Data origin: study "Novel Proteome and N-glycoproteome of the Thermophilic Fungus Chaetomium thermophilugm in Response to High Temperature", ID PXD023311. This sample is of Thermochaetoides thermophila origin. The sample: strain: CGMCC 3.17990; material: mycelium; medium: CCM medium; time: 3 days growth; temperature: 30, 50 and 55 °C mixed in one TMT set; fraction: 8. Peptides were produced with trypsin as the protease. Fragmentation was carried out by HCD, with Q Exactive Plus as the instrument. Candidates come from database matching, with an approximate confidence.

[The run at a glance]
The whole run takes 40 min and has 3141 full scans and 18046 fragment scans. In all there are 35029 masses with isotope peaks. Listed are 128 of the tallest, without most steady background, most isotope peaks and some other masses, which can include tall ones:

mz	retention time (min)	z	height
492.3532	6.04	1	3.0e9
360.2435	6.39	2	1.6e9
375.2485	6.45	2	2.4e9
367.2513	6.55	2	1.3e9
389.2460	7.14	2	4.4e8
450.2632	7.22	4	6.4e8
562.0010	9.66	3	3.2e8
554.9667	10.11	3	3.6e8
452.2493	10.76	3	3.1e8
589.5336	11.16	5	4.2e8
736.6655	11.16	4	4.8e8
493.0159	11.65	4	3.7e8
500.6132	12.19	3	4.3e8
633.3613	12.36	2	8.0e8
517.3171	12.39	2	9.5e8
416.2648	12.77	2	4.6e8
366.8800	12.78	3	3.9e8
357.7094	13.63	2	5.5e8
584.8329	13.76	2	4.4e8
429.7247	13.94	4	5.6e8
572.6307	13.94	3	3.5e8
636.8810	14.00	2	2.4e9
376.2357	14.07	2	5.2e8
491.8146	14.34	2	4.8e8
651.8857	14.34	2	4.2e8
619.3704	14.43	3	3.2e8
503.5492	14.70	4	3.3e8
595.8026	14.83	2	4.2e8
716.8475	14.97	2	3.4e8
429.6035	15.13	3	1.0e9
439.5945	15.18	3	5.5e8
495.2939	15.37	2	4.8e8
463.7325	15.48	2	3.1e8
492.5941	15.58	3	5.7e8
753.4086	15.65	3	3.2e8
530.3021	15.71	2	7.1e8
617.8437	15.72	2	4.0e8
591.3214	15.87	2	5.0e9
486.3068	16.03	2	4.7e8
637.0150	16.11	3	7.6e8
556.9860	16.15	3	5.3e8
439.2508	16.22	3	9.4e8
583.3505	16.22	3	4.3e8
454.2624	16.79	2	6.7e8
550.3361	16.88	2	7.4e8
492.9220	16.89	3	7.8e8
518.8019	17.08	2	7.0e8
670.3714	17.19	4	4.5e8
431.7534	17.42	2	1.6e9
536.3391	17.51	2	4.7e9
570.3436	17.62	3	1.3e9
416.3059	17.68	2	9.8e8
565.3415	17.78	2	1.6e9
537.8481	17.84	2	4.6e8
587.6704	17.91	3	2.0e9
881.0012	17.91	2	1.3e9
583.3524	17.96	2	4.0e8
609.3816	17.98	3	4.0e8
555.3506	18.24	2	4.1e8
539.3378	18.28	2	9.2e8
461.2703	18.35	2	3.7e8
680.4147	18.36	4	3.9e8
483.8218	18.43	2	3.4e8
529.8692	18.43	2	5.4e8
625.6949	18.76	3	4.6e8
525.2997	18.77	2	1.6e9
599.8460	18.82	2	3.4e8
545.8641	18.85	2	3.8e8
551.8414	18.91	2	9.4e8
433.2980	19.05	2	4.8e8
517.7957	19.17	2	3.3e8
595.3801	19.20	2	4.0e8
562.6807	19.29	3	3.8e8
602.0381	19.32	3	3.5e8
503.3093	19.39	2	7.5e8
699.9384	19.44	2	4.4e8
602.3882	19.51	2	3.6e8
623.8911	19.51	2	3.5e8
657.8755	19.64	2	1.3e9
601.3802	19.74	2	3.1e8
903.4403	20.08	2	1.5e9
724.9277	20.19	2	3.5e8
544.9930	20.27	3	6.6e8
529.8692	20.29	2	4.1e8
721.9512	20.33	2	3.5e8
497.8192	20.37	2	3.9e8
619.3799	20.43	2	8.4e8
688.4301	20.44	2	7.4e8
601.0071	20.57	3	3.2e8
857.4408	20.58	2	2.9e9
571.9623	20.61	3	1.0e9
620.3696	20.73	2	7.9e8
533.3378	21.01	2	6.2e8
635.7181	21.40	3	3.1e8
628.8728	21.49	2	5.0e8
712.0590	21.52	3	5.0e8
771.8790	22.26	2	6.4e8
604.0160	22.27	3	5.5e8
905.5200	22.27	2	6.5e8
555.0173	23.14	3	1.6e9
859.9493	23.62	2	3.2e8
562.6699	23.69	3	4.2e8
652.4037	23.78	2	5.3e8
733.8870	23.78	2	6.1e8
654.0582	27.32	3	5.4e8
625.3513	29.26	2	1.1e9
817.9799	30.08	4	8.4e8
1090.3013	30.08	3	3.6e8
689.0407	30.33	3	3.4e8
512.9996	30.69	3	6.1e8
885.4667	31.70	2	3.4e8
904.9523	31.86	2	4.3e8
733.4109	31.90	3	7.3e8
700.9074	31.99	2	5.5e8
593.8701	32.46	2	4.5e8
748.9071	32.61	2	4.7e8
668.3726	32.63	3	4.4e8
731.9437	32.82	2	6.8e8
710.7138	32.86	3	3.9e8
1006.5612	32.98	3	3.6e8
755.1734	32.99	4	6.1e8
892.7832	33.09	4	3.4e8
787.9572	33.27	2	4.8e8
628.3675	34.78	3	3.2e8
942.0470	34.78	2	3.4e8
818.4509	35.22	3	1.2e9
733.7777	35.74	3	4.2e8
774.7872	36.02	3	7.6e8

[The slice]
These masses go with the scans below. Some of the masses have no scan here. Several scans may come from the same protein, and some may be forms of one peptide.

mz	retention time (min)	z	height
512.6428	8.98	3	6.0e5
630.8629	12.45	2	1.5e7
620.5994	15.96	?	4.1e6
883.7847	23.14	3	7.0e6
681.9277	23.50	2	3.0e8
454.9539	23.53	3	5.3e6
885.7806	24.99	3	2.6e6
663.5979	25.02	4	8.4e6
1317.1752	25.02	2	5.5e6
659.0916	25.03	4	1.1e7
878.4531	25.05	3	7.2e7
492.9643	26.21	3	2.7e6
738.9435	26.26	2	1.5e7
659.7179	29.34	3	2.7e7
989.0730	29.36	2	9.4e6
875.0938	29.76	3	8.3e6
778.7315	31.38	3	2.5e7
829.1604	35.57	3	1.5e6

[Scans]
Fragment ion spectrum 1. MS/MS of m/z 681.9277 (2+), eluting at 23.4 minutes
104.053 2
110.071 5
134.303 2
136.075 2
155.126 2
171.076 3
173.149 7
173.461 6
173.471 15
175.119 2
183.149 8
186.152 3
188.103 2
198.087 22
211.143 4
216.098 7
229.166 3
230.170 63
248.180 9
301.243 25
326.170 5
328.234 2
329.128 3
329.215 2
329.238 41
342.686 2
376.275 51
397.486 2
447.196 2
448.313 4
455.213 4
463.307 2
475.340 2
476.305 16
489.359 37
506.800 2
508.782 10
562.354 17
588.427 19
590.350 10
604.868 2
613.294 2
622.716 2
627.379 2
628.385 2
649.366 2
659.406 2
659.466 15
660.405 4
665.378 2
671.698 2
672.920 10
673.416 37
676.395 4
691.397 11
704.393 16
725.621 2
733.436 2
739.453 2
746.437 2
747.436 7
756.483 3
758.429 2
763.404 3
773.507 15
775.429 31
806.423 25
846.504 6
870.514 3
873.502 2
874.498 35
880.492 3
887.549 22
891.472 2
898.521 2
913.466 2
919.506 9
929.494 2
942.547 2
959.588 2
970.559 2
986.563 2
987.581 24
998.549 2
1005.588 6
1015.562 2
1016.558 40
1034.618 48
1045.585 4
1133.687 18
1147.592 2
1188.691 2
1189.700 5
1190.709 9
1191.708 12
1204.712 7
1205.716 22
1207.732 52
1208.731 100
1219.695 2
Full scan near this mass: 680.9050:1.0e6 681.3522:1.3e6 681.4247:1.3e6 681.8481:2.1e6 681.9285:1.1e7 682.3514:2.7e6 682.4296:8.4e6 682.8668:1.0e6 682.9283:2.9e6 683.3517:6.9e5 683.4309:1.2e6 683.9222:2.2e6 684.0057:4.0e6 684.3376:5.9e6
Peak assignments:
| m/z | ion |
|---|---|
| 376.275 | y1 +K[TMT6plex] |
| 489.359 | y2 +L |
| 588.427 | y3 +V |
| 659.466 | y4 +A |
| 773.507 | y5 +N |
| 887.549 | y6 +N |
| 1034.618 | y7 +F |
| 329.238 | b1 +[TMT6plex]-V |
| 476.305 | b2 +F |
| 590.350 | b3 +N |
| 704.393 | b4 +N |
| 775.429 | b5 +A |
| 874.498 | b6 +V |
| 987.581 | b7 +L |
| 756.483 | y5-NH3 |
| 970.559 | b7-NH3 |
| 301.243 | a1 |
| 448.313 | a2 |
| 562.354 | a3 |
| 676.395 | a4 |
| 747.436 | a5 |
| 846.504 | a6 |
| 959.588 | a7 |
| 672.920 | p-H2O^2+ |
| 673.416 | p-NH3^2+ |
| 447.196 | int. FNNA |
| 230.170 | whole tag |
Interpretation: [TMT6plex]-VFNNAVLK[TMT6plex]
How sure: almost certain, 99%
Alternative assignments: none in contention
Source protein: NAD-specific glutamate dehydrogenase (CTHT_0027020, G0S6V6, Chaetomium thermophilum)

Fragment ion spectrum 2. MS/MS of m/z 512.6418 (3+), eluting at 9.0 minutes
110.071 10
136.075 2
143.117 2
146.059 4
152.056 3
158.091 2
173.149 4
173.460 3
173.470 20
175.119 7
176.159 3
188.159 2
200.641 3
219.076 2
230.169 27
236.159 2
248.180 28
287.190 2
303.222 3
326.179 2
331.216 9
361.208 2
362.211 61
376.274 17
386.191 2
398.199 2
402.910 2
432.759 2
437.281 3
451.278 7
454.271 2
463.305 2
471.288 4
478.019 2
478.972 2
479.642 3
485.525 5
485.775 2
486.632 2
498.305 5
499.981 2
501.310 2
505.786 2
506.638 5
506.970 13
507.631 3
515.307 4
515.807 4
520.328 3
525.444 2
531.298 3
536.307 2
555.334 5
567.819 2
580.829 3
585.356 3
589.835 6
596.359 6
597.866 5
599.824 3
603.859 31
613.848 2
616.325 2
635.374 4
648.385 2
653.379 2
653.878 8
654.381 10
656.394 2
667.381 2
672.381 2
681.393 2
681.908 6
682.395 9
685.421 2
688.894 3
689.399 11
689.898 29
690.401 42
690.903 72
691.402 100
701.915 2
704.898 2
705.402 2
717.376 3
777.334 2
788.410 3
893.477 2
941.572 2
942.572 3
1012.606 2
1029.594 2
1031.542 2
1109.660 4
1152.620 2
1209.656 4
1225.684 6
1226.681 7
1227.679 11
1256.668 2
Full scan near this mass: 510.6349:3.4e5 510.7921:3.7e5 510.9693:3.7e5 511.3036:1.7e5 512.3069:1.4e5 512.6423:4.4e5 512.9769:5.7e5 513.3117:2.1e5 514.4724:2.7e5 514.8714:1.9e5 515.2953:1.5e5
Peak assignments:
| m/z | ion |
|---|---|
| 376.274 | y1 +K[TMT6plex] |
| 635.374 | y3 +QM |
| 287.190 | b1 +[TMT6plex]-G |
| 451.278 | b4^2+ +K[TMT6plex]QE |
| 1029.594 | b5 +Q |
| 515.307 | b5^2+ |
| 580.829 | b6^2+ +M |
| 506.638 | p-H2O^3+ |
| 506.970 | p-NH3^3+ |
| 230.169 | whole tag |
| 515.807 | b5^2+ iso1 |
Interpretation: [TMT6plex]-GK[TMT6plex]QEQMK[TMT6plex]
How sure: more likely than not, 80%
Alternative assignments: none in contention
Source protein: NAD-specific glutamate dehydrogenase (CTHT_0027020, G0S6V6, Chaetomium thermophilum), if the peptide is right
Likely also present: [TMT6plex]-TPPAPGSK[TMT6plex]PAR [z=3] - y1 175.119, b4 596.359, y7 941.572, y8 1012.606, y9 1109.660

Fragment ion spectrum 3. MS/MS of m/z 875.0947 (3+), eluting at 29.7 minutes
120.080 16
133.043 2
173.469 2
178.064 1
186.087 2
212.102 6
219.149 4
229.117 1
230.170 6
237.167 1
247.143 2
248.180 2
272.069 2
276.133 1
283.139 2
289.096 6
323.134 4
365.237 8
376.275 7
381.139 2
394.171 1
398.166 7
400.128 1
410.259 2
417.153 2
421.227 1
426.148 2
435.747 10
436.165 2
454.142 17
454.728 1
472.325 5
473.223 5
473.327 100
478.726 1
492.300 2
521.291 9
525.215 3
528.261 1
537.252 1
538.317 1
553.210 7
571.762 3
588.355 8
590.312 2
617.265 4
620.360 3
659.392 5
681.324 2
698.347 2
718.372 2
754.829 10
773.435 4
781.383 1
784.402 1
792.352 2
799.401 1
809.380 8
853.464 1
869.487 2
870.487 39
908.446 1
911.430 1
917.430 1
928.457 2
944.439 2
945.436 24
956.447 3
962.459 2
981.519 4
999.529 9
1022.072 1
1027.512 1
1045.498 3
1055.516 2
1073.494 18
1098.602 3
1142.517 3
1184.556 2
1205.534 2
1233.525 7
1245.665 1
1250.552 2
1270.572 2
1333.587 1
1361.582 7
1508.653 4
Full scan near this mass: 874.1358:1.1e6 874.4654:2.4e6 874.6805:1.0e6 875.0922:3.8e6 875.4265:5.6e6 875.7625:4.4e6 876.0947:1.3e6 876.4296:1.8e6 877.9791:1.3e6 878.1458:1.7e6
Peak assignments:
| m/z | ion |
|---|---|
| 376.275 | y1 +K[TMT6plex] |
| 473.327 | y2 +P |
| 237.167 | y2^2+ |
| 588.355 | y3 +D |
| 659.392 | y4 +A |
| 773.435 | y5 +N |
| 870.487 | y6 +P |
| 435.747 | y6^2+ |
| 999.529 | y7 +E |
| 1098.602 | y8 +V |
| 1245.665 | y9 +F |
| 799.401 | b4 |
| 962.459 | b5 +Y |
| 1250.552 | b7 +QC[Carbamidomethyl] |
| 853.464 | y6-NH3 |
| 981.519 | y7-H2O |
| 781.383 | b4-H2O |
| 1073.494 | b6-NH3 |
| 1233.525 | b7-NH3 |
| 1361.582 | b8-NH3 |
| 1508.653 | b9-NH3 |
| 186.087 | int. NA |
| 212.102 | int. PN |
| 219.149 | int. FV-CO |
| 229.117 | int. VE |
| 247.143 | int. FV |
| 276.133 | int. QF |
| 283.139 | int. PNA |
| 289.096 | int. QC[Carbamidomethyl] |
| 398.166 | int. PNAD |
| 417.153 | int. QC[Carbamidomethyl]Q |
| 436.165 | int. C[Carbamidomethyl]QF |
| 120.080 | imm(F) |
| 133.043 | imm(C(cam)) |
| 230.170 | whole tag |
Interpretation: [TMT6plex]-C[Carbamidomethyl]YFVYQC[Carbamidomethyl]QFVEPNADPK[TMT6plex]
How sure: almost certain, 99%
Alternative assignments: none in contention
Source protein: NAD-specific glutamate dehydrogenase (CTHT_0027020, G0S6V6, Chaetomium thermophilum)

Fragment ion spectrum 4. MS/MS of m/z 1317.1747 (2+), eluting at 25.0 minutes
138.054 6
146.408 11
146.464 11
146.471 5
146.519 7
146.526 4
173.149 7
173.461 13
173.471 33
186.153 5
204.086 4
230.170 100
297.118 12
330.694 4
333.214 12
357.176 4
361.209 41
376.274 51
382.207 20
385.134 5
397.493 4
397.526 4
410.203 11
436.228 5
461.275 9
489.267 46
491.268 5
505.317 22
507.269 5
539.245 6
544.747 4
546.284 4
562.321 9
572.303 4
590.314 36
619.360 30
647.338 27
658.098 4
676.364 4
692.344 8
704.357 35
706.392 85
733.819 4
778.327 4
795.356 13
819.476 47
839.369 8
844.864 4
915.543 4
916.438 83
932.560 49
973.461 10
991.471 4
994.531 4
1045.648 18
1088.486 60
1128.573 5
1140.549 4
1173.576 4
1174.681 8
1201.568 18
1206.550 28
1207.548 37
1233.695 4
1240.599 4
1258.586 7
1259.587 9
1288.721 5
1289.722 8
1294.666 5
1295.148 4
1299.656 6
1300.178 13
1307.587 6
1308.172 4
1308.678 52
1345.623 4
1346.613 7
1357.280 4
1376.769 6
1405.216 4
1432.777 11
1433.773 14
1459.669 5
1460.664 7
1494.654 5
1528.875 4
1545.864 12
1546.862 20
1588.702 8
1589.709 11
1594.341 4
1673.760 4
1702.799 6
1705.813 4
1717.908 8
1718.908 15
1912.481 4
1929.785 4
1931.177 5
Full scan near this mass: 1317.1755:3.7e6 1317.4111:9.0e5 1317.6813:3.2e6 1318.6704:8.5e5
Peak assignments:
| m/z | ion |
|---|---|
| 376.274 | y1 +K[TMT6plex] |
| 505.317 | y2 +E |
| 619.360 | y3 +N |
| 706.392 | y4 +S |
| 819.476 | y5 +L |
| 932.560 | y6 +L |
| 1045.648 | y7 +I |
| 1174.681 | y8 +E |
| 1288.721 | y9 +N |
| 1432.777 | y11 +GS |
| 1545.864 | y12 +L |
| 1717.908 | y14 +GD |
| 361.209 | b1 +[TMT6plex]-M |
| 489.267 | b2 +Q |
| 590.314 | b3 +T |
| 647.338 | b4 +G |
| 704.357 | b5 +G |
| 916.438 | b7 +PD |
| 973.461 | b8 +G |
| 1088.486 | b9 +D |
| 1201.568 | b10 +L |
| 1258.586 | b11 +G |
| 1345.623 | b12 +S |
| 1459.669 | b13 +N |
| 1588.702 | b14 +E |
| 572.303 | b3-H2O |
| 333.214 | a1 |
| 461.275 | a2 |
| 562.321 | a3 |
| 676.364 | a5 |
| 1173.576 | a10 |
| 1308.172 | p-H2O^2+ |
| 357.176 | int. NEI |
| 385.134 | int. PDGD |
| 230.170 | whole tag |
| 1259.587 | b11 iso1 |
| 1289.722 | y9 iso1 |
| 1433.773 | y11 iso1 |
| 1460.664 | b13 iso1 |
| 1546.862 | y12 iso1 |
| 1589.709 | b14 iso1 |
| 1718.908 | y14 iso1 |
Interpretation: [TMT6plex]-MQTGGPDGDLGSNEILLSNEK[TMT6plex]
How sure: almost certain, 99%
Alternative assignments: none in contention
Source protein: NAD-specific glutamate dehydrogenase (CTHT_0027020, G0S6V6, Chaetomium thermophilum)

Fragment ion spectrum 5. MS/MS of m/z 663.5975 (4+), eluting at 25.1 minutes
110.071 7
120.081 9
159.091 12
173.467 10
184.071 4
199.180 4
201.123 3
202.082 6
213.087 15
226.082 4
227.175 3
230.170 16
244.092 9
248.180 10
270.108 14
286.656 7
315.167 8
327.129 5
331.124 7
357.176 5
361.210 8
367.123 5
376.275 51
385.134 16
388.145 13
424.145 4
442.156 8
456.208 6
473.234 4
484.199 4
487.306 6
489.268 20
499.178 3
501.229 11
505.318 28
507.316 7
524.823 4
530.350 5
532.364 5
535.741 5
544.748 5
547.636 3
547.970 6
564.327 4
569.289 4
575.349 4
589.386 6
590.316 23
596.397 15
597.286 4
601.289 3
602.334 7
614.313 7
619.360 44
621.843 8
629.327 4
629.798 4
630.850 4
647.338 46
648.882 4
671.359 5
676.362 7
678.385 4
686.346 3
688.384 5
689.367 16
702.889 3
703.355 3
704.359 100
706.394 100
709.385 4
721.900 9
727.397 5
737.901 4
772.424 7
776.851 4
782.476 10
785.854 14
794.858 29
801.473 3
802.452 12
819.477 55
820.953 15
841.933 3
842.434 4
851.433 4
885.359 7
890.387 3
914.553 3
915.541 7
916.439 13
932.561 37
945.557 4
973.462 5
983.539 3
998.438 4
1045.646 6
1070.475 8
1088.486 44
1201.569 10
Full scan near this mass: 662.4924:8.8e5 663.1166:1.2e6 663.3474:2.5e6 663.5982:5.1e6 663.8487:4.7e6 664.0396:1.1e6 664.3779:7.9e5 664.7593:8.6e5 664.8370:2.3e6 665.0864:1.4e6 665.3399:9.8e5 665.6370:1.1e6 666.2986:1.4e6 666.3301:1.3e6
Peak assignments:
| m/z | ion |
|---|---|
| 376.275 | y1 +K[TMT6plex] |
| 505.318 | y2 +E |
| 619.360 | y3 +N |
| 706.394 | y4 +S |
| 819.477 | y5 +L |
| 932.561 | y6 +L |
| 1045.646 | y7 +I |
| 688.384 | y10^2+ +SNE |
| 361.210 | b1 +[TMT6plex]-M |
| 489.268 | b2 +Q |
| 590.316 | b3 +T |
| 647.338 | b4 +G |
| 704.359 | b5 +G |
| 487.306 | y2-H2O |
| 602.334 | y3-NH3 |
| 689.367 | y4-NH3 |
| 801.473 | y5-H2O |
| 802.452 | y5-NH3 |
| 914.553 | y6-H2O |
| 915.541 | y6-NH3 |
| 629.327 | b4-H2O |
| 686.346 | b5-H2O |
| 676.362 | a5 |
| 184.071 | int. SN-H2O |
| 199.180 | int. IL-CO |
| 201.123 | int. LS |
| 202.082 | int. SN |
| 226.082 | int. NE-H2O |
| 227.175 | int. IL |
| 244.092 | int. NE |
| 315.167 | int. LSN |
| 331.124 | int. SNE |
| 357.176 | int. NEI |
| 388.145 | int. GSNE |
| 230.170 | whole tag |
Interpretation: [TMT6plex]-MQTGGP[Oxidation]DGDLGSNEILLSNEK[TMT6plex] selected as M+2
How sure: highly likely, 90%
Alternative assignments: none in contention
Source protein: NAD-specific glutamate dehydrogenase (CTHT_0027020, G0S6V6, Chaetomium thermophilum)

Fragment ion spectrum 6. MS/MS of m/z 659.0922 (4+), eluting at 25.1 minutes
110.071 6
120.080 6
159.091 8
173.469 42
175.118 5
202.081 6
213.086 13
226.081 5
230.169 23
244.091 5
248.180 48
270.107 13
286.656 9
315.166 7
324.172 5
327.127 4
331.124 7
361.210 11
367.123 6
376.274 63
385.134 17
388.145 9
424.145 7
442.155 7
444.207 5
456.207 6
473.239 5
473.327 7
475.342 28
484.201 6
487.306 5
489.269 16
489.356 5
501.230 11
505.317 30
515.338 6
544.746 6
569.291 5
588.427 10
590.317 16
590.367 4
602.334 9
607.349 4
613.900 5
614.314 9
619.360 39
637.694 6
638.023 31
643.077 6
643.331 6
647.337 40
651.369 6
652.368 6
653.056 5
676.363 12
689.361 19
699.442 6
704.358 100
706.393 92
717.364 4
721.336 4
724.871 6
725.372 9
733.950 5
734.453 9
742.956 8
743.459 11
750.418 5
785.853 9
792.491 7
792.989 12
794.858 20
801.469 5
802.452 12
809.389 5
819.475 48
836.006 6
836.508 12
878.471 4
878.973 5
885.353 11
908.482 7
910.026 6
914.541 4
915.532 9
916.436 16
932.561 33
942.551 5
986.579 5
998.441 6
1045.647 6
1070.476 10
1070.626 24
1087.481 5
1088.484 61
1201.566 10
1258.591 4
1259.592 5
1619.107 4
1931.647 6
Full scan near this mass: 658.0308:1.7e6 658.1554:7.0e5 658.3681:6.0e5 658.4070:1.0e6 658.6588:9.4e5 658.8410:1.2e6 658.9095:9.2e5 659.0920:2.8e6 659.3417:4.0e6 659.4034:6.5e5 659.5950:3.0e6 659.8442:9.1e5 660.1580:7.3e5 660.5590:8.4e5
The same neutral mass as scan 4, in a different charge state and at about the same time. The peaks in common include that scan's b11, y1, y2, y3, y4, y5, y6 and y7.
Peak assignments:
| m/z | ion |
|---|---|
| 376.274 | y1 +K[TMT6plex] |
| 505.317 | y2 +E |
| 619.360 | y3 +N |
| 706.393 | y4 +S |
| 819.475 | y5 +L |
| 932.561 | y6 +L |
| 1045.647 | y7 +I |
| 361.210 | b1 +[TMT6plex]-M |
| 489.269 | b2 +Q |
| 590.317 | b3 +T |
| 647.337 | b4 +G |
| 704.358 | b5 +G |
| 916.436 | b7 +PD |
| 1088.484 | b9 +GD |
| 1201.566 | b10 +L |
| 1258.591 | b11 +G |
| 487.306 | y2-H2O |
| 602.334 | y3-NH3 |
| 689.361 | y4-NH3 |
| 801.469 | y5-H2O |
| 802.452 | y5-NH3 |
| 914.541 | y6-H2O |
| 915.532 | y6-NH3 |
| 1070.476 | b9-H2O |
| 676.363 | a5 |
| 202.081 | int. SN |
| 213.086 | int. PD |
| 226.081 | int. NE-H2O |
| 244.091 | int. NE |
| 270.107 | int. GPD |
| 315.166 | int. LSN |
| 327.127 | int. GGPD |
| 331.124 | int. SNE |
| 385.134 | int. PDGD |
| 388.145 | int. GSNE |
| 444.207 | int. SNEI |
| 230.169 | whole tag |
| 1259.592 | b11 iso1 |
Interpretation: [TMT6plex]-MQTGGPDGDLGSNEILLSNEK[TMT6plex]
How sure: almost certain, 99%
Alternative assignments: none in contention
Source protein: NAD-specific glutamate dehydrogenase (CTHT_0027020, G0S6V6, Chaetomium thermophilum)

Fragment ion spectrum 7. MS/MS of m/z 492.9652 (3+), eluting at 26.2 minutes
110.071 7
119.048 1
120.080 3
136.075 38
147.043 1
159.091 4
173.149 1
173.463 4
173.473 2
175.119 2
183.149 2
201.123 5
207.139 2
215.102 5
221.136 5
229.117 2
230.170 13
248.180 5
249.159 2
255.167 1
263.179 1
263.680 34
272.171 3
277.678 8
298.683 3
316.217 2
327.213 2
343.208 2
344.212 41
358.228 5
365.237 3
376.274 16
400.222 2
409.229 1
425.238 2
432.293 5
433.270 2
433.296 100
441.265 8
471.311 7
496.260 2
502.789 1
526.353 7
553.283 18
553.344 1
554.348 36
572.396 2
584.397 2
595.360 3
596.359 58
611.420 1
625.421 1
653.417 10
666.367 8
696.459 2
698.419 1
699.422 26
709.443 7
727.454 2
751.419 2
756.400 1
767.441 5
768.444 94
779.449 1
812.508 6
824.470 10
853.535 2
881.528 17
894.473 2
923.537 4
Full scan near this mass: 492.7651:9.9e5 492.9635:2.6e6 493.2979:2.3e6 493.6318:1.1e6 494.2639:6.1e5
Peak assignments:
| m/z | ion |
|---|---|
| 376.274 | y1 +K[TMT6plex] |
| 433.296 | y2 +G |
| 596.359 | y3 +Y |
| 298.683 | y3^2+ |
| 709.443 | y4 +L |
| 824.470 | y5 +D |
| 923.537 | y6 +V |
| 344.212 | b1 +[TMT6plex]-N |
| 441.265 | b2 +P |
| 554.348 | b3 +I |
| 653.417 | b4 +V |
| 768.444 | b5 +D |
| 881.528 | b6 +L |
| 751.419 | b5-NH3 |
| 316.217 | a1 |
| 526.353 | a3 |
| 625.421 | a4 |
| 853.535 | a6 |
| 201.123 | int. DL-CO |
| 215.102 | int. VD |
| 229.117 | int. DL |
| 425.238 | int. PIVD |
| 136.075 | imm(Y) |
| 230.170 | whole tag |
Interpretation: [TMT6plex]-NPIVDLYGK[TMT6plex]
How sure: almost certain, 99%
Alternative assignments: none in contention
Source protein: NAD-specific glutamate dehydrogenase (CTHT_0027020, G0S6V6, Chaetomium thermophilum)

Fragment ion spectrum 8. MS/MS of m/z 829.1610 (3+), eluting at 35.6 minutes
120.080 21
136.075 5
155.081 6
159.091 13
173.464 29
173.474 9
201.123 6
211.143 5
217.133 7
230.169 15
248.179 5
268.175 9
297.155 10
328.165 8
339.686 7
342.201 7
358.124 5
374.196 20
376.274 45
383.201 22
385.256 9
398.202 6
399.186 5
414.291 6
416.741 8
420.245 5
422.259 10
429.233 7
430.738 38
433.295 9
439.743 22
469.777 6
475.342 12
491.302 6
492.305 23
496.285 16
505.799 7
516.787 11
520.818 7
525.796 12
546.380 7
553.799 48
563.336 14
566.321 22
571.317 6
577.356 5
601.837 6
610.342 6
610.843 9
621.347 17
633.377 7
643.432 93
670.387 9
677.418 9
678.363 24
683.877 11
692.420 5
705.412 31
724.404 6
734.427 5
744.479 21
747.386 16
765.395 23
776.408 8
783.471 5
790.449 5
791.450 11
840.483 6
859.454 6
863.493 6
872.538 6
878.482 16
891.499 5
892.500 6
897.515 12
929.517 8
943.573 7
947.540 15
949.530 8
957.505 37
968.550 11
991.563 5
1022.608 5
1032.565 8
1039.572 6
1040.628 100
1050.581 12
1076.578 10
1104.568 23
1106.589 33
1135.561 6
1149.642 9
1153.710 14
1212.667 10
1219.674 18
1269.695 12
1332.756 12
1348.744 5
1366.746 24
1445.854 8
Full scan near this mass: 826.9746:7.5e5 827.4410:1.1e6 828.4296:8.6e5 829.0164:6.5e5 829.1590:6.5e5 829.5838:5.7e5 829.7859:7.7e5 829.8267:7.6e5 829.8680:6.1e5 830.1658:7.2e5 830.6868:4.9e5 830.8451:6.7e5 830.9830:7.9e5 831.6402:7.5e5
Peak assignments:
| m/z | ion |
|---|---|
| 376.274 | y1 +K[TMT6plex] |
| 546.380 | y3 +GI |
| 643.432 | y4 +P |
| 744.479 | y5 +T |
| 872.538 | y6 +Q |
| 943.573 | y7 +A |
| 1040.628 | y8 +P |
| 520.818 | y8^2+ |
| 1153.710 | y9 +L |
| 577.356 | y9^2+ |
| 678.363 | b3 +[TMT6plex]-YID[Carbamidomethyl] |
| 765.395 | b4 +S |
| 878.482 | b5 +I |
| 991.563 | b6 +L |
| 1106.589 | b7 +D |
| 1219.674 | b8 +L |
| 1332.756 | b9 +L |
| 1445.854 | b10 +L |
| 1022.608 | y8-H2O |
| 747.386 | b4-H2O |
| 297.155 | int. PAQ |
| 342.201 | int. ILD |
| 398.202 | int. PAQT |
| 429.233 | int. SILD |
| 136.075 | imm(Y) |
| 230.169 | whole tag |
Interpretation: [TMT6plex]-YID[Carbamidomethyl]SILDLLLPAQTPGIK[TMT6plex]
How sure: less likely, 30%
Alternative assignments: none in contention
Source protein: NAD-specific glutamate dehydrogenase (CTHT_0027020, G0S6V6, Chaetomium thermophilum), if the peptide is right

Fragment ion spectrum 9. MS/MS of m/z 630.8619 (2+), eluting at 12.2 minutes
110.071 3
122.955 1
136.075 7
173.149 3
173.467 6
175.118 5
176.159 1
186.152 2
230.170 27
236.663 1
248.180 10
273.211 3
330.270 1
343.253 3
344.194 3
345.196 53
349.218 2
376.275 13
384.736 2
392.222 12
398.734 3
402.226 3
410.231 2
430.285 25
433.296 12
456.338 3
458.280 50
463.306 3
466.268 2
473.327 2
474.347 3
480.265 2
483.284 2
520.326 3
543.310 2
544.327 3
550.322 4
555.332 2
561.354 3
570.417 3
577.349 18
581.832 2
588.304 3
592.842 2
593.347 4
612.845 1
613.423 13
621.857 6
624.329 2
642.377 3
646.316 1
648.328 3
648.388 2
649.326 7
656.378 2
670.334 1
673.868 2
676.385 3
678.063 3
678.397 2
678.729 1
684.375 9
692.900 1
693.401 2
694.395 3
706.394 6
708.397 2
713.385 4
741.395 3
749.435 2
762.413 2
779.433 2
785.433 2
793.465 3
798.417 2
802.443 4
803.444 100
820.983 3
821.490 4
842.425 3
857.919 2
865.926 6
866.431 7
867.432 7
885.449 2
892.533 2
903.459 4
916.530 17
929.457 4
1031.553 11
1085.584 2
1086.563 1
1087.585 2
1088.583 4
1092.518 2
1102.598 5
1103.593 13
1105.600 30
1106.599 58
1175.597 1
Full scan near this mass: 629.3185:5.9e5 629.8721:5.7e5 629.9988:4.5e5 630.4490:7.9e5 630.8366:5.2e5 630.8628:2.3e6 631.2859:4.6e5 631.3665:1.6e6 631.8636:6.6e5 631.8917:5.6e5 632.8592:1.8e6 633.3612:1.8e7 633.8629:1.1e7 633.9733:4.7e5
Peak assignments:
| m/z | ion |
|---|---|
| 376.275 | y1 +K[TMT6plex] |
| 463.306 | y2 +S |
| 520.326 | y3 +G |
| 577.349 | y4 +G |
| 706.394 | y5 +E |
| 803.444 | y6 +P |
| 402.226 | y6^2+ |
| 916.530 | y7 +I |
| 345.196 | b1 +[TMT6plex]-D |
| 458.280 | b2 +I |
| 555.332 | b3 +P |
| 684.375 | b4 +E |
| 741.395 | b5 +G |
| 798.417 | b6 +G |
| 885.449 | b7 +S |
| 785.433 | y6-H2O |
| 867.432 | b7-H2O |
| 430.285 | a2 |
| 656.378 | a4 |
| 621.857 | p-H2O^2+ |
| 230.170 | whole tag |
Interpretation: [TMT6plex]-DIPEGGSK[TMT6plex]
How sure: almost certain, 99%
Alternative assignments: none in contention
Source protein: NAD-specific glutamate dehydrogenase (CTHT_0027020, G0S6V6, Chaetomium thermophilum)

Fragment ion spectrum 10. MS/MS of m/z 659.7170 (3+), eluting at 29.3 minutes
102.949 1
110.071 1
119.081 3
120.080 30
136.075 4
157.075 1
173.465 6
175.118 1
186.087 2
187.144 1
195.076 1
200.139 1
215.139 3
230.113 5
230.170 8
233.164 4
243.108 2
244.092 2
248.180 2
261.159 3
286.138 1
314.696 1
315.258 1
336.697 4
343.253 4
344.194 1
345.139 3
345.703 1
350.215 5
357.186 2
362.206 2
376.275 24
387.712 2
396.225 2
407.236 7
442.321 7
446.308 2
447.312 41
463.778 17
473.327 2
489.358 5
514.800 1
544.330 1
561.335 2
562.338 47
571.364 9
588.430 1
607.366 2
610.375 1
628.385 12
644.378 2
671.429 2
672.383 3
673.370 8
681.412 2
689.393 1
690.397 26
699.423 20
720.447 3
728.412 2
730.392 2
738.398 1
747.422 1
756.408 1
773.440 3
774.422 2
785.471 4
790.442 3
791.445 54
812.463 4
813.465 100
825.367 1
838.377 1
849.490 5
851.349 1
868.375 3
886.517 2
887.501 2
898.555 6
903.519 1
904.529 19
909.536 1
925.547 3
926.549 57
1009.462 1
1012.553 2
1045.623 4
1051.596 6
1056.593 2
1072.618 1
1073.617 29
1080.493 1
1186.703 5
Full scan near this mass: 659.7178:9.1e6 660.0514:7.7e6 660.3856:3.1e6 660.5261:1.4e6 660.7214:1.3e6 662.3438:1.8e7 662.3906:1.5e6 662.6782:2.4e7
Peak assignments:
| m/z | ion |
|---|---|
| 376.275 | y1 +K[TMT6plex] |
| 447.312 | y2 +A |
| 562.338 | y3 +D |
| 690.397 | y4 +Q |
| 345.703 | y4^2+ |
| 791.445 | y5 +T |
| 396.225 | y5^2+ |
| 904.529 | y6 +I |
| 1051.596 | y7 +F |
| 343.253 | b1 +[TMT6plex]-I |
| 442.321 | b2 +V |
| 571.364 | b3 +E |
| 628.385 | b4 +G |
| 699.423 | b5 +A |
| 813.465 | b6 +N |
| 926.549 | b7 +L |
| 1073.617 | b8 +F |
| 1186.703 | b9 +I |
| 544.330 | y3-H2O |
| 672.383 | y4-H2O |
| 673.370 | y4-NH3 |
| 336.697 | y4-H2O^2+ |
| 773.440 | y5-H2O |
| 774.422 | y5-NH3 |
| 387.712 | y5-NH3^2+ |
| 886.517 | y6-H2O |
| 887.501 | y6-NH3 |
| 610.375 | b4-H2O |
| 681.412 | b5-H2O |
| 1056.593 | b8-NH3 |
| 315.258 | a1 |
| 671.429 | a5 |
| 785.471 | a6 |
| 898.555 | a7 |
| 1045.623 | a8 |
| 186.087 | int. AN |
| 187.144 | int. IT-CO |
| 215.139 | int. IT |
| 230.113 | int. TQ |
| 233.164 | int. LF-CO |
| 243.108 | int. GAN |
| 244.092 | int. QD |
| 261.159 | int. LF |
| 286.138 | int. VEG |
| 344.194 | int. FIT-H2O |
| 345.139 | int. TQD |
| 362.206 | int. FIT |
| 120.080 | imm(F) |
| 230.170 | whole tag |
Interpretation: [TMT6plex]-IVEGANLFITQDAK[TMT6plex]
How sure: almost certain, 99%
Alternative assignments: none in contention
Source protein: NAD-specific glutamate dehydrogenase (CTHT_0027020, G0S6V6, Chaetomium thermophilum)

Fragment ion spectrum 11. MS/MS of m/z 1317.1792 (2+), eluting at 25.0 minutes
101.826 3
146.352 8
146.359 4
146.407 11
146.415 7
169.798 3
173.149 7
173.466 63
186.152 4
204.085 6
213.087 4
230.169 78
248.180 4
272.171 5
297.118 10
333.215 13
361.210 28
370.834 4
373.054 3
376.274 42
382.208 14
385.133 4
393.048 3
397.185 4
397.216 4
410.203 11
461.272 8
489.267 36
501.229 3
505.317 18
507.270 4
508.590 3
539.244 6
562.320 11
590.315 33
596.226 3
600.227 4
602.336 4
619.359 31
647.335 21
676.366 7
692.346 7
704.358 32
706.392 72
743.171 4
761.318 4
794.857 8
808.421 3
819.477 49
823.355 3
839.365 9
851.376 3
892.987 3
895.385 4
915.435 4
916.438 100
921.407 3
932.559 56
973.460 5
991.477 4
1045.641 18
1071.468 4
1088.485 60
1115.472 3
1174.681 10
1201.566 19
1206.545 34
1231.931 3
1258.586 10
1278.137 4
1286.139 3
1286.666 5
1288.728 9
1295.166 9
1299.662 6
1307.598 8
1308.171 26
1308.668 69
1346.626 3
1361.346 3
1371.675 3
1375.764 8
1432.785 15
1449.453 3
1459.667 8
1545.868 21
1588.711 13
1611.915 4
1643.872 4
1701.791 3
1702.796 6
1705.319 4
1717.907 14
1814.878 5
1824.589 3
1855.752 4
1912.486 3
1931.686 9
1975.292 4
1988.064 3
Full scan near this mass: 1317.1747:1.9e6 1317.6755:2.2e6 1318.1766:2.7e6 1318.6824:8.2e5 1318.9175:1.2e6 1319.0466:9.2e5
Same neutral mass as scan 6, at another charge and at about the same time. Shared peaks include that scan's b11, y1, y2, y3, y4, y5, y6 and y7.
Peak assignments:
| m/z | ion |
|---|---|
| 376.274 | y1 +K[TMT6plex] |
| 505.317 | y2 +E |
| 619.359 | y3 +N |
| 706.392 | y4 +S |
| 819.477 | y5 +L |
| 932.559 | y6 +L |
| 1045.641 | y7 +I |
| 1174.681 | y8 +E |
| 1288.728 | y9 +N |
| 1375.764 | y10 +S |
| 1432.785 | y11 +G |
| 1545.868 | y12 +L |
| 1717.907 | y14 +GD |
| 361.210 | b1 +[TMT6plex]-M |
| 489.267 | b2 +Q |
| 590.315 | b3 +T |
| 647.335 | b4 +G |
| 704.358 | b5 +G |
| 916.438 | b7 +PD |
| 973.460 | b8 +G |
| 1088.485 | b9 +D |
| 1201.566 | b10 +L |
| 1258.586 | b11 +G |
| 1459.667 | b13 +SN |
| 1588.711 | b14 +E |
| 1701.791 | b15 +I |
| 1814.878 | b16 +L |
| 602.336 | y3-NH3 |
| 1643.872 | y13-NH3 |
| 1071.468 | b9-NH3 |
| 333.215 | a1 |
| 461.272 | a2 |
| 562.320 | a3 |
| 676.366 | a5 |
| 1308.171 | p-H2O^2+ |
| 1308.668 | p-NH3^2+ |
| 213.087 | int. PD |
| 385.133 | int. PDGD |
| 230.169 | whole tag |
| 1702.796 | b15 iso1 |
Interpretation: [TMT6plex]-MQTGGPDGDLGSNEILLSNEK[TMT6plex]
How sure: almost certain, 99%
Alternative assignments: none in contention
Source protein: NAD-specific glutamate dehydrogenase (CTHT_0027020, G0S6V6, Chaetomium thermophilum)

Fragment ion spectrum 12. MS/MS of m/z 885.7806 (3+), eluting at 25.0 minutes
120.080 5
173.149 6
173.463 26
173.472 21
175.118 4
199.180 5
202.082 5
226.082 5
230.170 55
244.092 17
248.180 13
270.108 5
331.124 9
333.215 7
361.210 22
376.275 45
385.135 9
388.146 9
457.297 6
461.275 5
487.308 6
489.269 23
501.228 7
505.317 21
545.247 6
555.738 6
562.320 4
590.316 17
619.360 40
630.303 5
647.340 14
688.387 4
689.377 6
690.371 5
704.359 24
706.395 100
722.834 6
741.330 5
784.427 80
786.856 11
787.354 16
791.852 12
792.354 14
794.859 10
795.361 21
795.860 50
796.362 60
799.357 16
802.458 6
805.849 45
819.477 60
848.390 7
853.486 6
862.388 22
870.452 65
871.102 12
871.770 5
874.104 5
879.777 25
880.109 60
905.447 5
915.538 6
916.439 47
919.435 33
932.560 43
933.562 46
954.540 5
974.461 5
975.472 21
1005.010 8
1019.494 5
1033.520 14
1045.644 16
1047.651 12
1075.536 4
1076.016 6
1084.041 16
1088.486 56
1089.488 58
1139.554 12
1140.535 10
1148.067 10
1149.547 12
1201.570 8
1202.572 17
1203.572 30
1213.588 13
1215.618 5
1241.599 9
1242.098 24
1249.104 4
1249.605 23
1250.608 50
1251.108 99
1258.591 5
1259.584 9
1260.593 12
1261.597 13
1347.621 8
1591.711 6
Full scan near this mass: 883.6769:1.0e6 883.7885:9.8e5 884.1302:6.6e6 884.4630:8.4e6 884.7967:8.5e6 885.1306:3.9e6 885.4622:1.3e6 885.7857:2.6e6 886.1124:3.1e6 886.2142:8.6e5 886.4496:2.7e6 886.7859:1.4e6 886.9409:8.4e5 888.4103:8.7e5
Against scan 11, this peptide measures about 21.98 Da heavier. Shared peaks include scan 11's b11, y1, y2, y3, y4, y5, y6 and y7.
Peak assignments:
| m/z | ion |
|---|---|
| 376.275 | y1 +K[TMT6plex] |
| 505.317 | y2 +E |
| 619.360 | y3 +N |
| 706.395 | y4 +S |
| 819.477 | y5 +L |
| 932.560 | y6 +L |
| 1045.644 | y7 +I |
| 784.427 | y12^2+ |
| 870.452 | y14^2+ +GD |
| 1005.010 | y17^2+ +GPD |
| 1033.520 | y18^2+ +G |
| 1084.041 | y19^2+ +T |
| 1148.067 | y20^2+ +Q |
| 361.210 | b1 +[TMT6plex]-M |
| 489.269 | b2 +Q |
| 590.316 | b3 +T |
| 647.340 | b4 +G |
| 704.359 | b5 +G |
| 916.439 | b7 +PD |
| 1088.486 | b9 +GD |
| 1201.570 | b10 +L |
| 1258.591 | b11 +G |
| 487.308 | y2-H2O |
| 688.387 | y4-H2O |
| 802.458 | y5-NH3 |
| 915.538 | y6-NH3 |
| 690.371 | y10-H2O^2+ |
| 1139.554 | y20-NH3^2+ |
| 333.215 | a1 |
| 461.275 | a2 |
| 562.320 | a3 |
| 879.777 | p-H2O^3+ |
| 880.109 | p-NH3^3+ |
| 202.082 | int. SN |
| 226.082 | int. NE-H2O |
| 244.092 | int. NE |
| 270.108 | int. GPD |
| 331.124 | int. SNE |
| 385.135 | int. PDGD |
| 230.170 | whole tag |
| 933.562 | y6 iso1 |
| 1089.488 | b9 iso1 |
Interpretation: [TMT6plex]-MQTGGPDGDLGSNEILLSNEK[TMT6plex] with a sodium ion in place of a proton (+21.982 Da); the site is not settled
How sure: highly likely, 90%
Alternative assignments: none in contention
Source protein: NAD-specific glutamate dehydrogenase (CTHT_0027020, G0S6V6, Chaetomium thermophilum)

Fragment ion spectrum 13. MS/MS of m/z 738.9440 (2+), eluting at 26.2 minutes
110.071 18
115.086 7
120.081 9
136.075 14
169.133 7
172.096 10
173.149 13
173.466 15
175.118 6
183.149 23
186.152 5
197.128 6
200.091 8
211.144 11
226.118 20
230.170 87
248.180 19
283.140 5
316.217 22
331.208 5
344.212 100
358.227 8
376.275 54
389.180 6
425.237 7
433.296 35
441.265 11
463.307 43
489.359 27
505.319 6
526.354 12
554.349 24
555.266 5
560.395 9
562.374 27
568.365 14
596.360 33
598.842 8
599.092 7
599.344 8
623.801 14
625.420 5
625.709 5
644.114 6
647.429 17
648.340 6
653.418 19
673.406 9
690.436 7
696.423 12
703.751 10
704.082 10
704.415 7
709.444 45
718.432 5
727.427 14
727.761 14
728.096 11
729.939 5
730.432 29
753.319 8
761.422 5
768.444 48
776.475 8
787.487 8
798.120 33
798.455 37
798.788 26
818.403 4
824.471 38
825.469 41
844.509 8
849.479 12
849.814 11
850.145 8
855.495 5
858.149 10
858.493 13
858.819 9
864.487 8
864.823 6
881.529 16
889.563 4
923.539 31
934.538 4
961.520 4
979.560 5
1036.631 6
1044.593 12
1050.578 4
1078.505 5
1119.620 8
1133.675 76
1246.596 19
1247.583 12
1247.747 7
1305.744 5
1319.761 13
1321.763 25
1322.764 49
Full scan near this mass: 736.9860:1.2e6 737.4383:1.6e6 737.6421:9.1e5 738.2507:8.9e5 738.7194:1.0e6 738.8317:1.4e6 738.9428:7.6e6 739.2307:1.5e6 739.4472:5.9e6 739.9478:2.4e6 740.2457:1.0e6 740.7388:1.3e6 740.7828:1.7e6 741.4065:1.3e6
The same neutral mass as scan 7, at another charge and at about the same time. The peaks in common include that scan's b5, b6, y1, y2, y3, y4, y5 and y6.
Peak assignments:
| m/z | ion |
|---|---|
| 376.275 | y1 +K[TMT6plex] |
| 433.296 | y2 +G |
| 596.360 | y3 +Y |
| 709.444 | y4 +L |
| 824.471 | y5 +D |
| 923.539 | y6 +V |
| 1036.631 | y7 +I |
| 1133.675 | y8 +P |
| 344.212 | b1 +[TMT6plex]-N |
| 441.265 | b2 +P |
| 554.349 | b3 +I |
| 653.418 | b4 +V |
| 768.444 | b5 +D |
| 881.529 | b6 +L |
| 1044.593 | b7 +Y |
| 316.217 | a1 |
| 526.354 | a3 |
| 625.420 | a4 |
| 729.939 | p-H2O^2+ |
| 730.432 | p-NH3^2+ |
| 425.237 | int. PIVD |
| 136.075 | imm(Y) |
| 230.170 | whole tag |
Interpretation: [TMT6plex]-NPIVDLYGK[TMT6plex]
How sure: almost certain, 99%
Alternative assignments: none in contention
Source protein: NAD-specific glutamate dehydrogenase (CTHT_0027020, G0S6V6, Chaetomium thermophilum)

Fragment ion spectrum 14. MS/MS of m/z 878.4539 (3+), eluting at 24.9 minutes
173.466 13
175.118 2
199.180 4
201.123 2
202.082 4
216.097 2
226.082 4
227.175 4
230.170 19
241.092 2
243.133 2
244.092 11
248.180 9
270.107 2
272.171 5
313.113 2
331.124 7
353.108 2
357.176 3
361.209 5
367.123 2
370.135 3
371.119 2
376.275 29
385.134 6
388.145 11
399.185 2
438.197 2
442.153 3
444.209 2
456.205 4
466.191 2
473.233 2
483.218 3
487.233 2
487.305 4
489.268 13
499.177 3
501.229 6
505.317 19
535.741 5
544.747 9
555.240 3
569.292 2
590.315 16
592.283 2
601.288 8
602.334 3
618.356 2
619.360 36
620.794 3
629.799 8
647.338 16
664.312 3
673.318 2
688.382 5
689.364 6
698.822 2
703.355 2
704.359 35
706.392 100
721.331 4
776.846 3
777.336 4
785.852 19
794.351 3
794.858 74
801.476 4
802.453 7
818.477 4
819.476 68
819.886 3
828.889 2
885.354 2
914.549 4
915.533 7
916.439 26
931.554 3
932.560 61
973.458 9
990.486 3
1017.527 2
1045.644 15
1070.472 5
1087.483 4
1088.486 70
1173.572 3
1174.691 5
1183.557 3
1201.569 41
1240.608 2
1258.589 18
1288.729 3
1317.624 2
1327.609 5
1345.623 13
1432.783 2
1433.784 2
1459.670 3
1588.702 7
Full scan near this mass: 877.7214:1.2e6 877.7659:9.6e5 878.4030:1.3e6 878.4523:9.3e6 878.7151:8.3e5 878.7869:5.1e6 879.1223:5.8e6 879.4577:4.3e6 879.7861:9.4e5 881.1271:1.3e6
The same neutral mass as scan 6, at another charge and at about the same time. The peaks in common include that scan's b11, y1, y2, y3, y4, y5, y6 and y7.
Peak assignments:
| m/z | ion |
|---|---|
| 376.275 | y1 +K[TMT6plex] |
| 505.317 | y2 +E |
| 619.360 | y3 +N |
| 706.392 | y4 +S |
| 819.476 | y5 +L |
| 932.560 | y6 +L |
| 1045.644 | y7 +I |
| 1174.691 | y8 +E |
| 1288.729 | y9 +N |
| 688.382 | y10^2+ +S |
| 1432.783 | y11 +G |
| 361.209 | b1 +[TMT6plex]-M |
| 489.268 | b2 +Q |
| 590.315 | b3 +T |
| 647.338 | b4 +G |
| 704.359 | b5 +G |
| 916.439 | b7 +PD |
| 973.458 | b8 +G |
| 1088.486 | b9 +D |
| 1201.569 | b10 +L |
| 1258.589 | b11 +G |
| 1345.623 | b12 +S |
| 1459.670 | b13 +N |
| 1588.702 | b14 +E |
| 487.305 | y2-H2O |
| 602.334 | y3-NH3 |
| 689.364 | y4-NH3 |
| 802.453 | y5-NH3 |
| 914.549 | y6-H2O |
| 915.533 | y6-NH3 |
| 1070.472 | b9-H2O |
| 1183.557 | b10-H2O |
| 1327.609 | b12-H2O |
| 1173.572 | a10 |
| 1317.624 | a12 |
| 199.180 | int. IL-CO |
| 201.123 | int. LS |
| 202.082 | int. SN |
| 216.097 | int. TGG |
| 226.082 | int. NE-H2O |
| 227.175 | int. IL |
| 243.133 | int. EI |
| 244.092 | int. NE |
| 270.107 | int. GPD |
| 313.113 | int. SNE-H2O |
| 331.124 | int. SNE |
| 357.176 | int. NEI |
| 385.134 | int. PDGD |
| 388.145 | int. GSNE |
| 444.209 | int. SNEI |
| 555.240 | int. PDGDLG |
| 230.170 | whole tag |
| 1433.784 | y11 iso1 |
Interpretation: [TMT6plex]-MQTGGPDGDLGSNEILLSNEK[TMT6plex]
How sure: almost certain, 99%
Alternative assignments: none in contention
Source protein: NAD-specific glutamate dehydrogenase (CTHT_0027020, G0S6V6, Chaetomium thermophilum)

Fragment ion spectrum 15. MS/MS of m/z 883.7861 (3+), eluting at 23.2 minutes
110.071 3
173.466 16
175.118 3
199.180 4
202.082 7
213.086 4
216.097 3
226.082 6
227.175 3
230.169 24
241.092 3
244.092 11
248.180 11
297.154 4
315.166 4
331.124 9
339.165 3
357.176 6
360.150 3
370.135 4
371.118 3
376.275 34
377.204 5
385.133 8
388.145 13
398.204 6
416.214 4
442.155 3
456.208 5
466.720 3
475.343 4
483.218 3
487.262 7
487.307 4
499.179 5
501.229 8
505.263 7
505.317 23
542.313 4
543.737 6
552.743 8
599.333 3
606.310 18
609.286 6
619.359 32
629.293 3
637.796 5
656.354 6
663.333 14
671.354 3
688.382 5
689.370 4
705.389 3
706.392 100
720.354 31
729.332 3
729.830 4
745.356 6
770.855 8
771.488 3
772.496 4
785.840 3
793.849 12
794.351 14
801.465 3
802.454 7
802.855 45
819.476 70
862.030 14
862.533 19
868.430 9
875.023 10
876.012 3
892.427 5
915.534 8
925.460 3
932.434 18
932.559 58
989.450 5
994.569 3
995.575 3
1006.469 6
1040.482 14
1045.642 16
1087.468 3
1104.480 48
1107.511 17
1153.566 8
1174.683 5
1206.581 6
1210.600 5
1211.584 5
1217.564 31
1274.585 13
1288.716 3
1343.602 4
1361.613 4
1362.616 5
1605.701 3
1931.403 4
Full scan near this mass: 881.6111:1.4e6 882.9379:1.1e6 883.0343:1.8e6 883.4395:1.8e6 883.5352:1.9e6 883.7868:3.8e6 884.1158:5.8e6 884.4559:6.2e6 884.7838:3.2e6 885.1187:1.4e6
Compared with scan 11, the neutral mass is about 15.99 Da heavier. Recurring here: scan 11's y2, y3, y4, y5, y6, y7, y8 and y9. Moved by the same mass: scan 11's b1 to 377.204, b2 to 505.263, b3 to 606.310, b4 to 663.333, b5 to 720.354.
Peak assignments:
| m/z | ion |
|---|---|
| 376.275 | y1 +K[TMT6plex] |
| 505.317 | y2 +E |
| 619.359 | y3 +N |
| 706.392 | y4 +S |
| 819.476 | y5 +L |
| 932.559 | y6 +L |
| 1045.642 | y7 +I |
| 1174.683 | y8 +E |
| 1288.716 | y9 +N |
| 688.382 | y10^2+ +S |
| 377.204 | b1 +[TMT6plex]-M[Oxidation] |
| 505.263 | b2 +Q |
| 606.310 | b3 +T |
| 663.333 | b4 +G |
| 720.354 | b5 +G |
| 932.434 | b7 +PD |
| 989.450 | b8 +G |
| 1104.480 | b9 +D |
| 1217.564 | b10 +L |
| 1274.585 | b11 +G |
| 1361.613 | b12 +S |
| 487.307 | y2-H2O |
| 689.370 | y4-NH3 |
| 801.465 | y5-H2O |
| 802.454 | y5-NH3 |
| 915.534 | y6-NH3 |
| 542.313 | b3-CH4SO |
| 599.333 | b4-CH4SO |
| 656.354 | b5-CH4SO |
| 868.430 | b7-CH4SO |
| 925.460 | b8-CH4SO |
| 1040.482 | b9-CH4SO |
| 1153.566 | b10-CH4SO |
| 1343.602 | b12-H2O |
| 199.180 | int. IL-CO |
| 202.082 | int. SN |
| 213.086 | int. PD |
| 216.097 | int. TGG |
| 226.082 | int. NE-H2O |
| 227.175 | int. IL |
| 244.092 | int. NE |
| 297.154 | int. LSN-H2O |
| 315.166 | int. LSN |
| 331.124 | int. SNE |
| 339.165 | int. NEI-H2O |
| 357.176 | int. NEI |
| 385.133 | int. PDGD |
| 388.145 | int. GSNE |
| 230.169 | whole tag |
| 1362.616 | b12 iso1 |
Interpretation: [TMT6plex]-M[Oxidation]QTGGPDGDLGSNEILLSNEK[TMT6plex]
How sure: almost certain, 99%
Alternative assignments: none in contention
Source protein: NAD-specific glutamate dehydrogenase (CTHT_0027020, G0S6V6, Chaetomium thermophilum)

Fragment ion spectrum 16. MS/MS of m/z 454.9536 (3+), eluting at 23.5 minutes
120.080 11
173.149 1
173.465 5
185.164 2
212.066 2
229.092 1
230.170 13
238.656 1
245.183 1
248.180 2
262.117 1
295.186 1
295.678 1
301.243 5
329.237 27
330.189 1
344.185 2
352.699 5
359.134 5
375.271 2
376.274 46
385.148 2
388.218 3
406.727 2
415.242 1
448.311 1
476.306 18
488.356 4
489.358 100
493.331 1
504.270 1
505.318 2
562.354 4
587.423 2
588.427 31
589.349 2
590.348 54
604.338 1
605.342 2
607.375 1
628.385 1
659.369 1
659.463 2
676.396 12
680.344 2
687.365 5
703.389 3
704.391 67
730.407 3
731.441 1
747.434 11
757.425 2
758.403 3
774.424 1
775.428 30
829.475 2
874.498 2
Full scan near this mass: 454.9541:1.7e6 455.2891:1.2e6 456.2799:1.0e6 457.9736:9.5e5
The same neutral mass as scan 1, at another charge and at about the same time. Recurring here: that scan's b3, b4, b5, b6, y1, y2, y3 and y4.
Peak assignments:
| m/z | ion |
|---|---|
| 376.274 | y1 +K[TMT6plex] |
| 489.358 | y2 +L |
| 245.183 | y2^2+ |
| 588.427 | y3 +V |
| 659.463 | y4 +A |
| 329.237 | b1 +[TMT6plex]-V |
| 476.306 | b2 +F |
| 590.348 | b3 +N |
| 704.391 | b4 +N |
| 775.428 | b5 +A |
| 874.498 | b6 +V |
| 687.365 | b4-NH3 |
| 758.403 | b5-NH3 |
| 301.243 | a1 |
| 448.311 | a2 |
| 562.354 | a3 |
| 676.396 | a4 |
| 747.434 | a5 |
| 229.092 | int. NN |
| 262.117 | int. FN |
| 120.080 | imm(F) |
| 230.170 | whole tag |
Interpretation: [TMT6plex]-VFNNAVLK[TMT6plex]
How sure: almost certain, 99%
Alternative assignments: none in contention
Source protein: NAD-specific glutamate dehydrogenase (CTHT_0027020, G0S6V6, Chaetomium thermophilum)

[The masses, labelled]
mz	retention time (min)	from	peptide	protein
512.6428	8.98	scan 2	[TMT6plex]-GK[TMT6plex]QEQMK[TMT6plex] (uncertain)	NAD-specific glutamate dehydrogenase (G0S6V6), if the peptide is right
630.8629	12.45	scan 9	[TMT6plex]-DIPEGGSK[TMT6plex]	NAD-specific glutamate dehydrogenase (G0S6V6)
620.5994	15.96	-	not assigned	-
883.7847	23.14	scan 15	[TMT6plex]-M[Oxidation]QTGGPDGDLGSNEILLSNEK[TMT6plex]	NAD-specific glutamate dehydrogenase (G0S6V6)
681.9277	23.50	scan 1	[TMT6plex]-VFNNAVLK[TMT6plex]	NAD-specific glutamate dehydrogenase (G0S6V6)
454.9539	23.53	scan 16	[TMT6plex]-VFNNAVLK[TMT6plex]	NAD-specific glutamate dehydrogenase (G0S6V6)
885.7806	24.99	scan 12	[TMT6plex]-MQTGGPDGDLGSNEILLSNEK[TMT6plex] with a sodium ion in place of a proton (+21.982 Da) (unlocalised)	NAD-specific glutamate dehydrogenase (G0S6V6)
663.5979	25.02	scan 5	[TMT6plex]-MQTGGP[Oxidation]DGDLGSNEILLSNEK[TMT6plex] selected as M+2	NAD-specific glutamate dehydrogenase (G0S6V6)
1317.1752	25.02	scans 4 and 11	[TMT6plex]-MQTGGPDGDLGSNEILLSNEK[TMT6plex]	NAD-specific glutamate dehydrogenase (G0S6V6)
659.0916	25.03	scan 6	[TMT6plex]-MQTGGPDGDLGSNEILLSNEK[TMT6plex]	NAD-specific glutamate dehydrogenase (G0S6V6)
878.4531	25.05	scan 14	[TMT6plex]-MQTGGPDGDLGSNEILLSNEK[TMT6plex]	NAD-specific glutamate dehydrogenase (G0S6V6)
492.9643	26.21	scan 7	[TMT6plex]-NPIVDLYGK[TMT6plex]	NAD-specific glutamate dehydrogenase (G0S6V6)
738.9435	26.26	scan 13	[TMT6plex]-NPIVDLYGK[TMT6plex]	NAD-specific glutamate dehydrogenase (G0S6V6)
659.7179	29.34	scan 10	[TMT6plex]-IVEGANLFITQDAK[TMT6plex]	NAD-specific glutamate dehydrogenase (G0S6V6)
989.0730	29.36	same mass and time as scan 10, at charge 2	[TMT6plex]-IVEGANLFITQDAK[TMT6plex]	NAD-specific glutamate dehydrogenase (G0S6V6)
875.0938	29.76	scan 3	[TMT6plex]-C[Carbamidomethyl]YFVYQC[Carbamidomethyl]QFVEPNADPK[TMT6plex]	NAD-specific glutamate dehydrogenase (G0S6V6)
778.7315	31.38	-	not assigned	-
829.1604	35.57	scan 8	[TMT6plex]-YID[Carbamidomethyl]SILDLLLPAQTPGIK[TMT6plex] (only a guess)	NAD-specific glutamate dehydrogenase (G0S6V6), if the peptide is right

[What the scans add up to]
- Scans 1, 3, 4, 5, 6, 7, 9, 10, 11, 12, 13, 14, 15 and 16: 6 peptides of NAD-specific glutamate dehydrogenase (CTHT_0027020, G0S6V6, Chaetomium thermophilum). These scans cover residues 252-268, 542-549, 639-646, 684-692, 770-790 and 902-915 of its 1103 residues. Scans 2 and 8 may belong here too.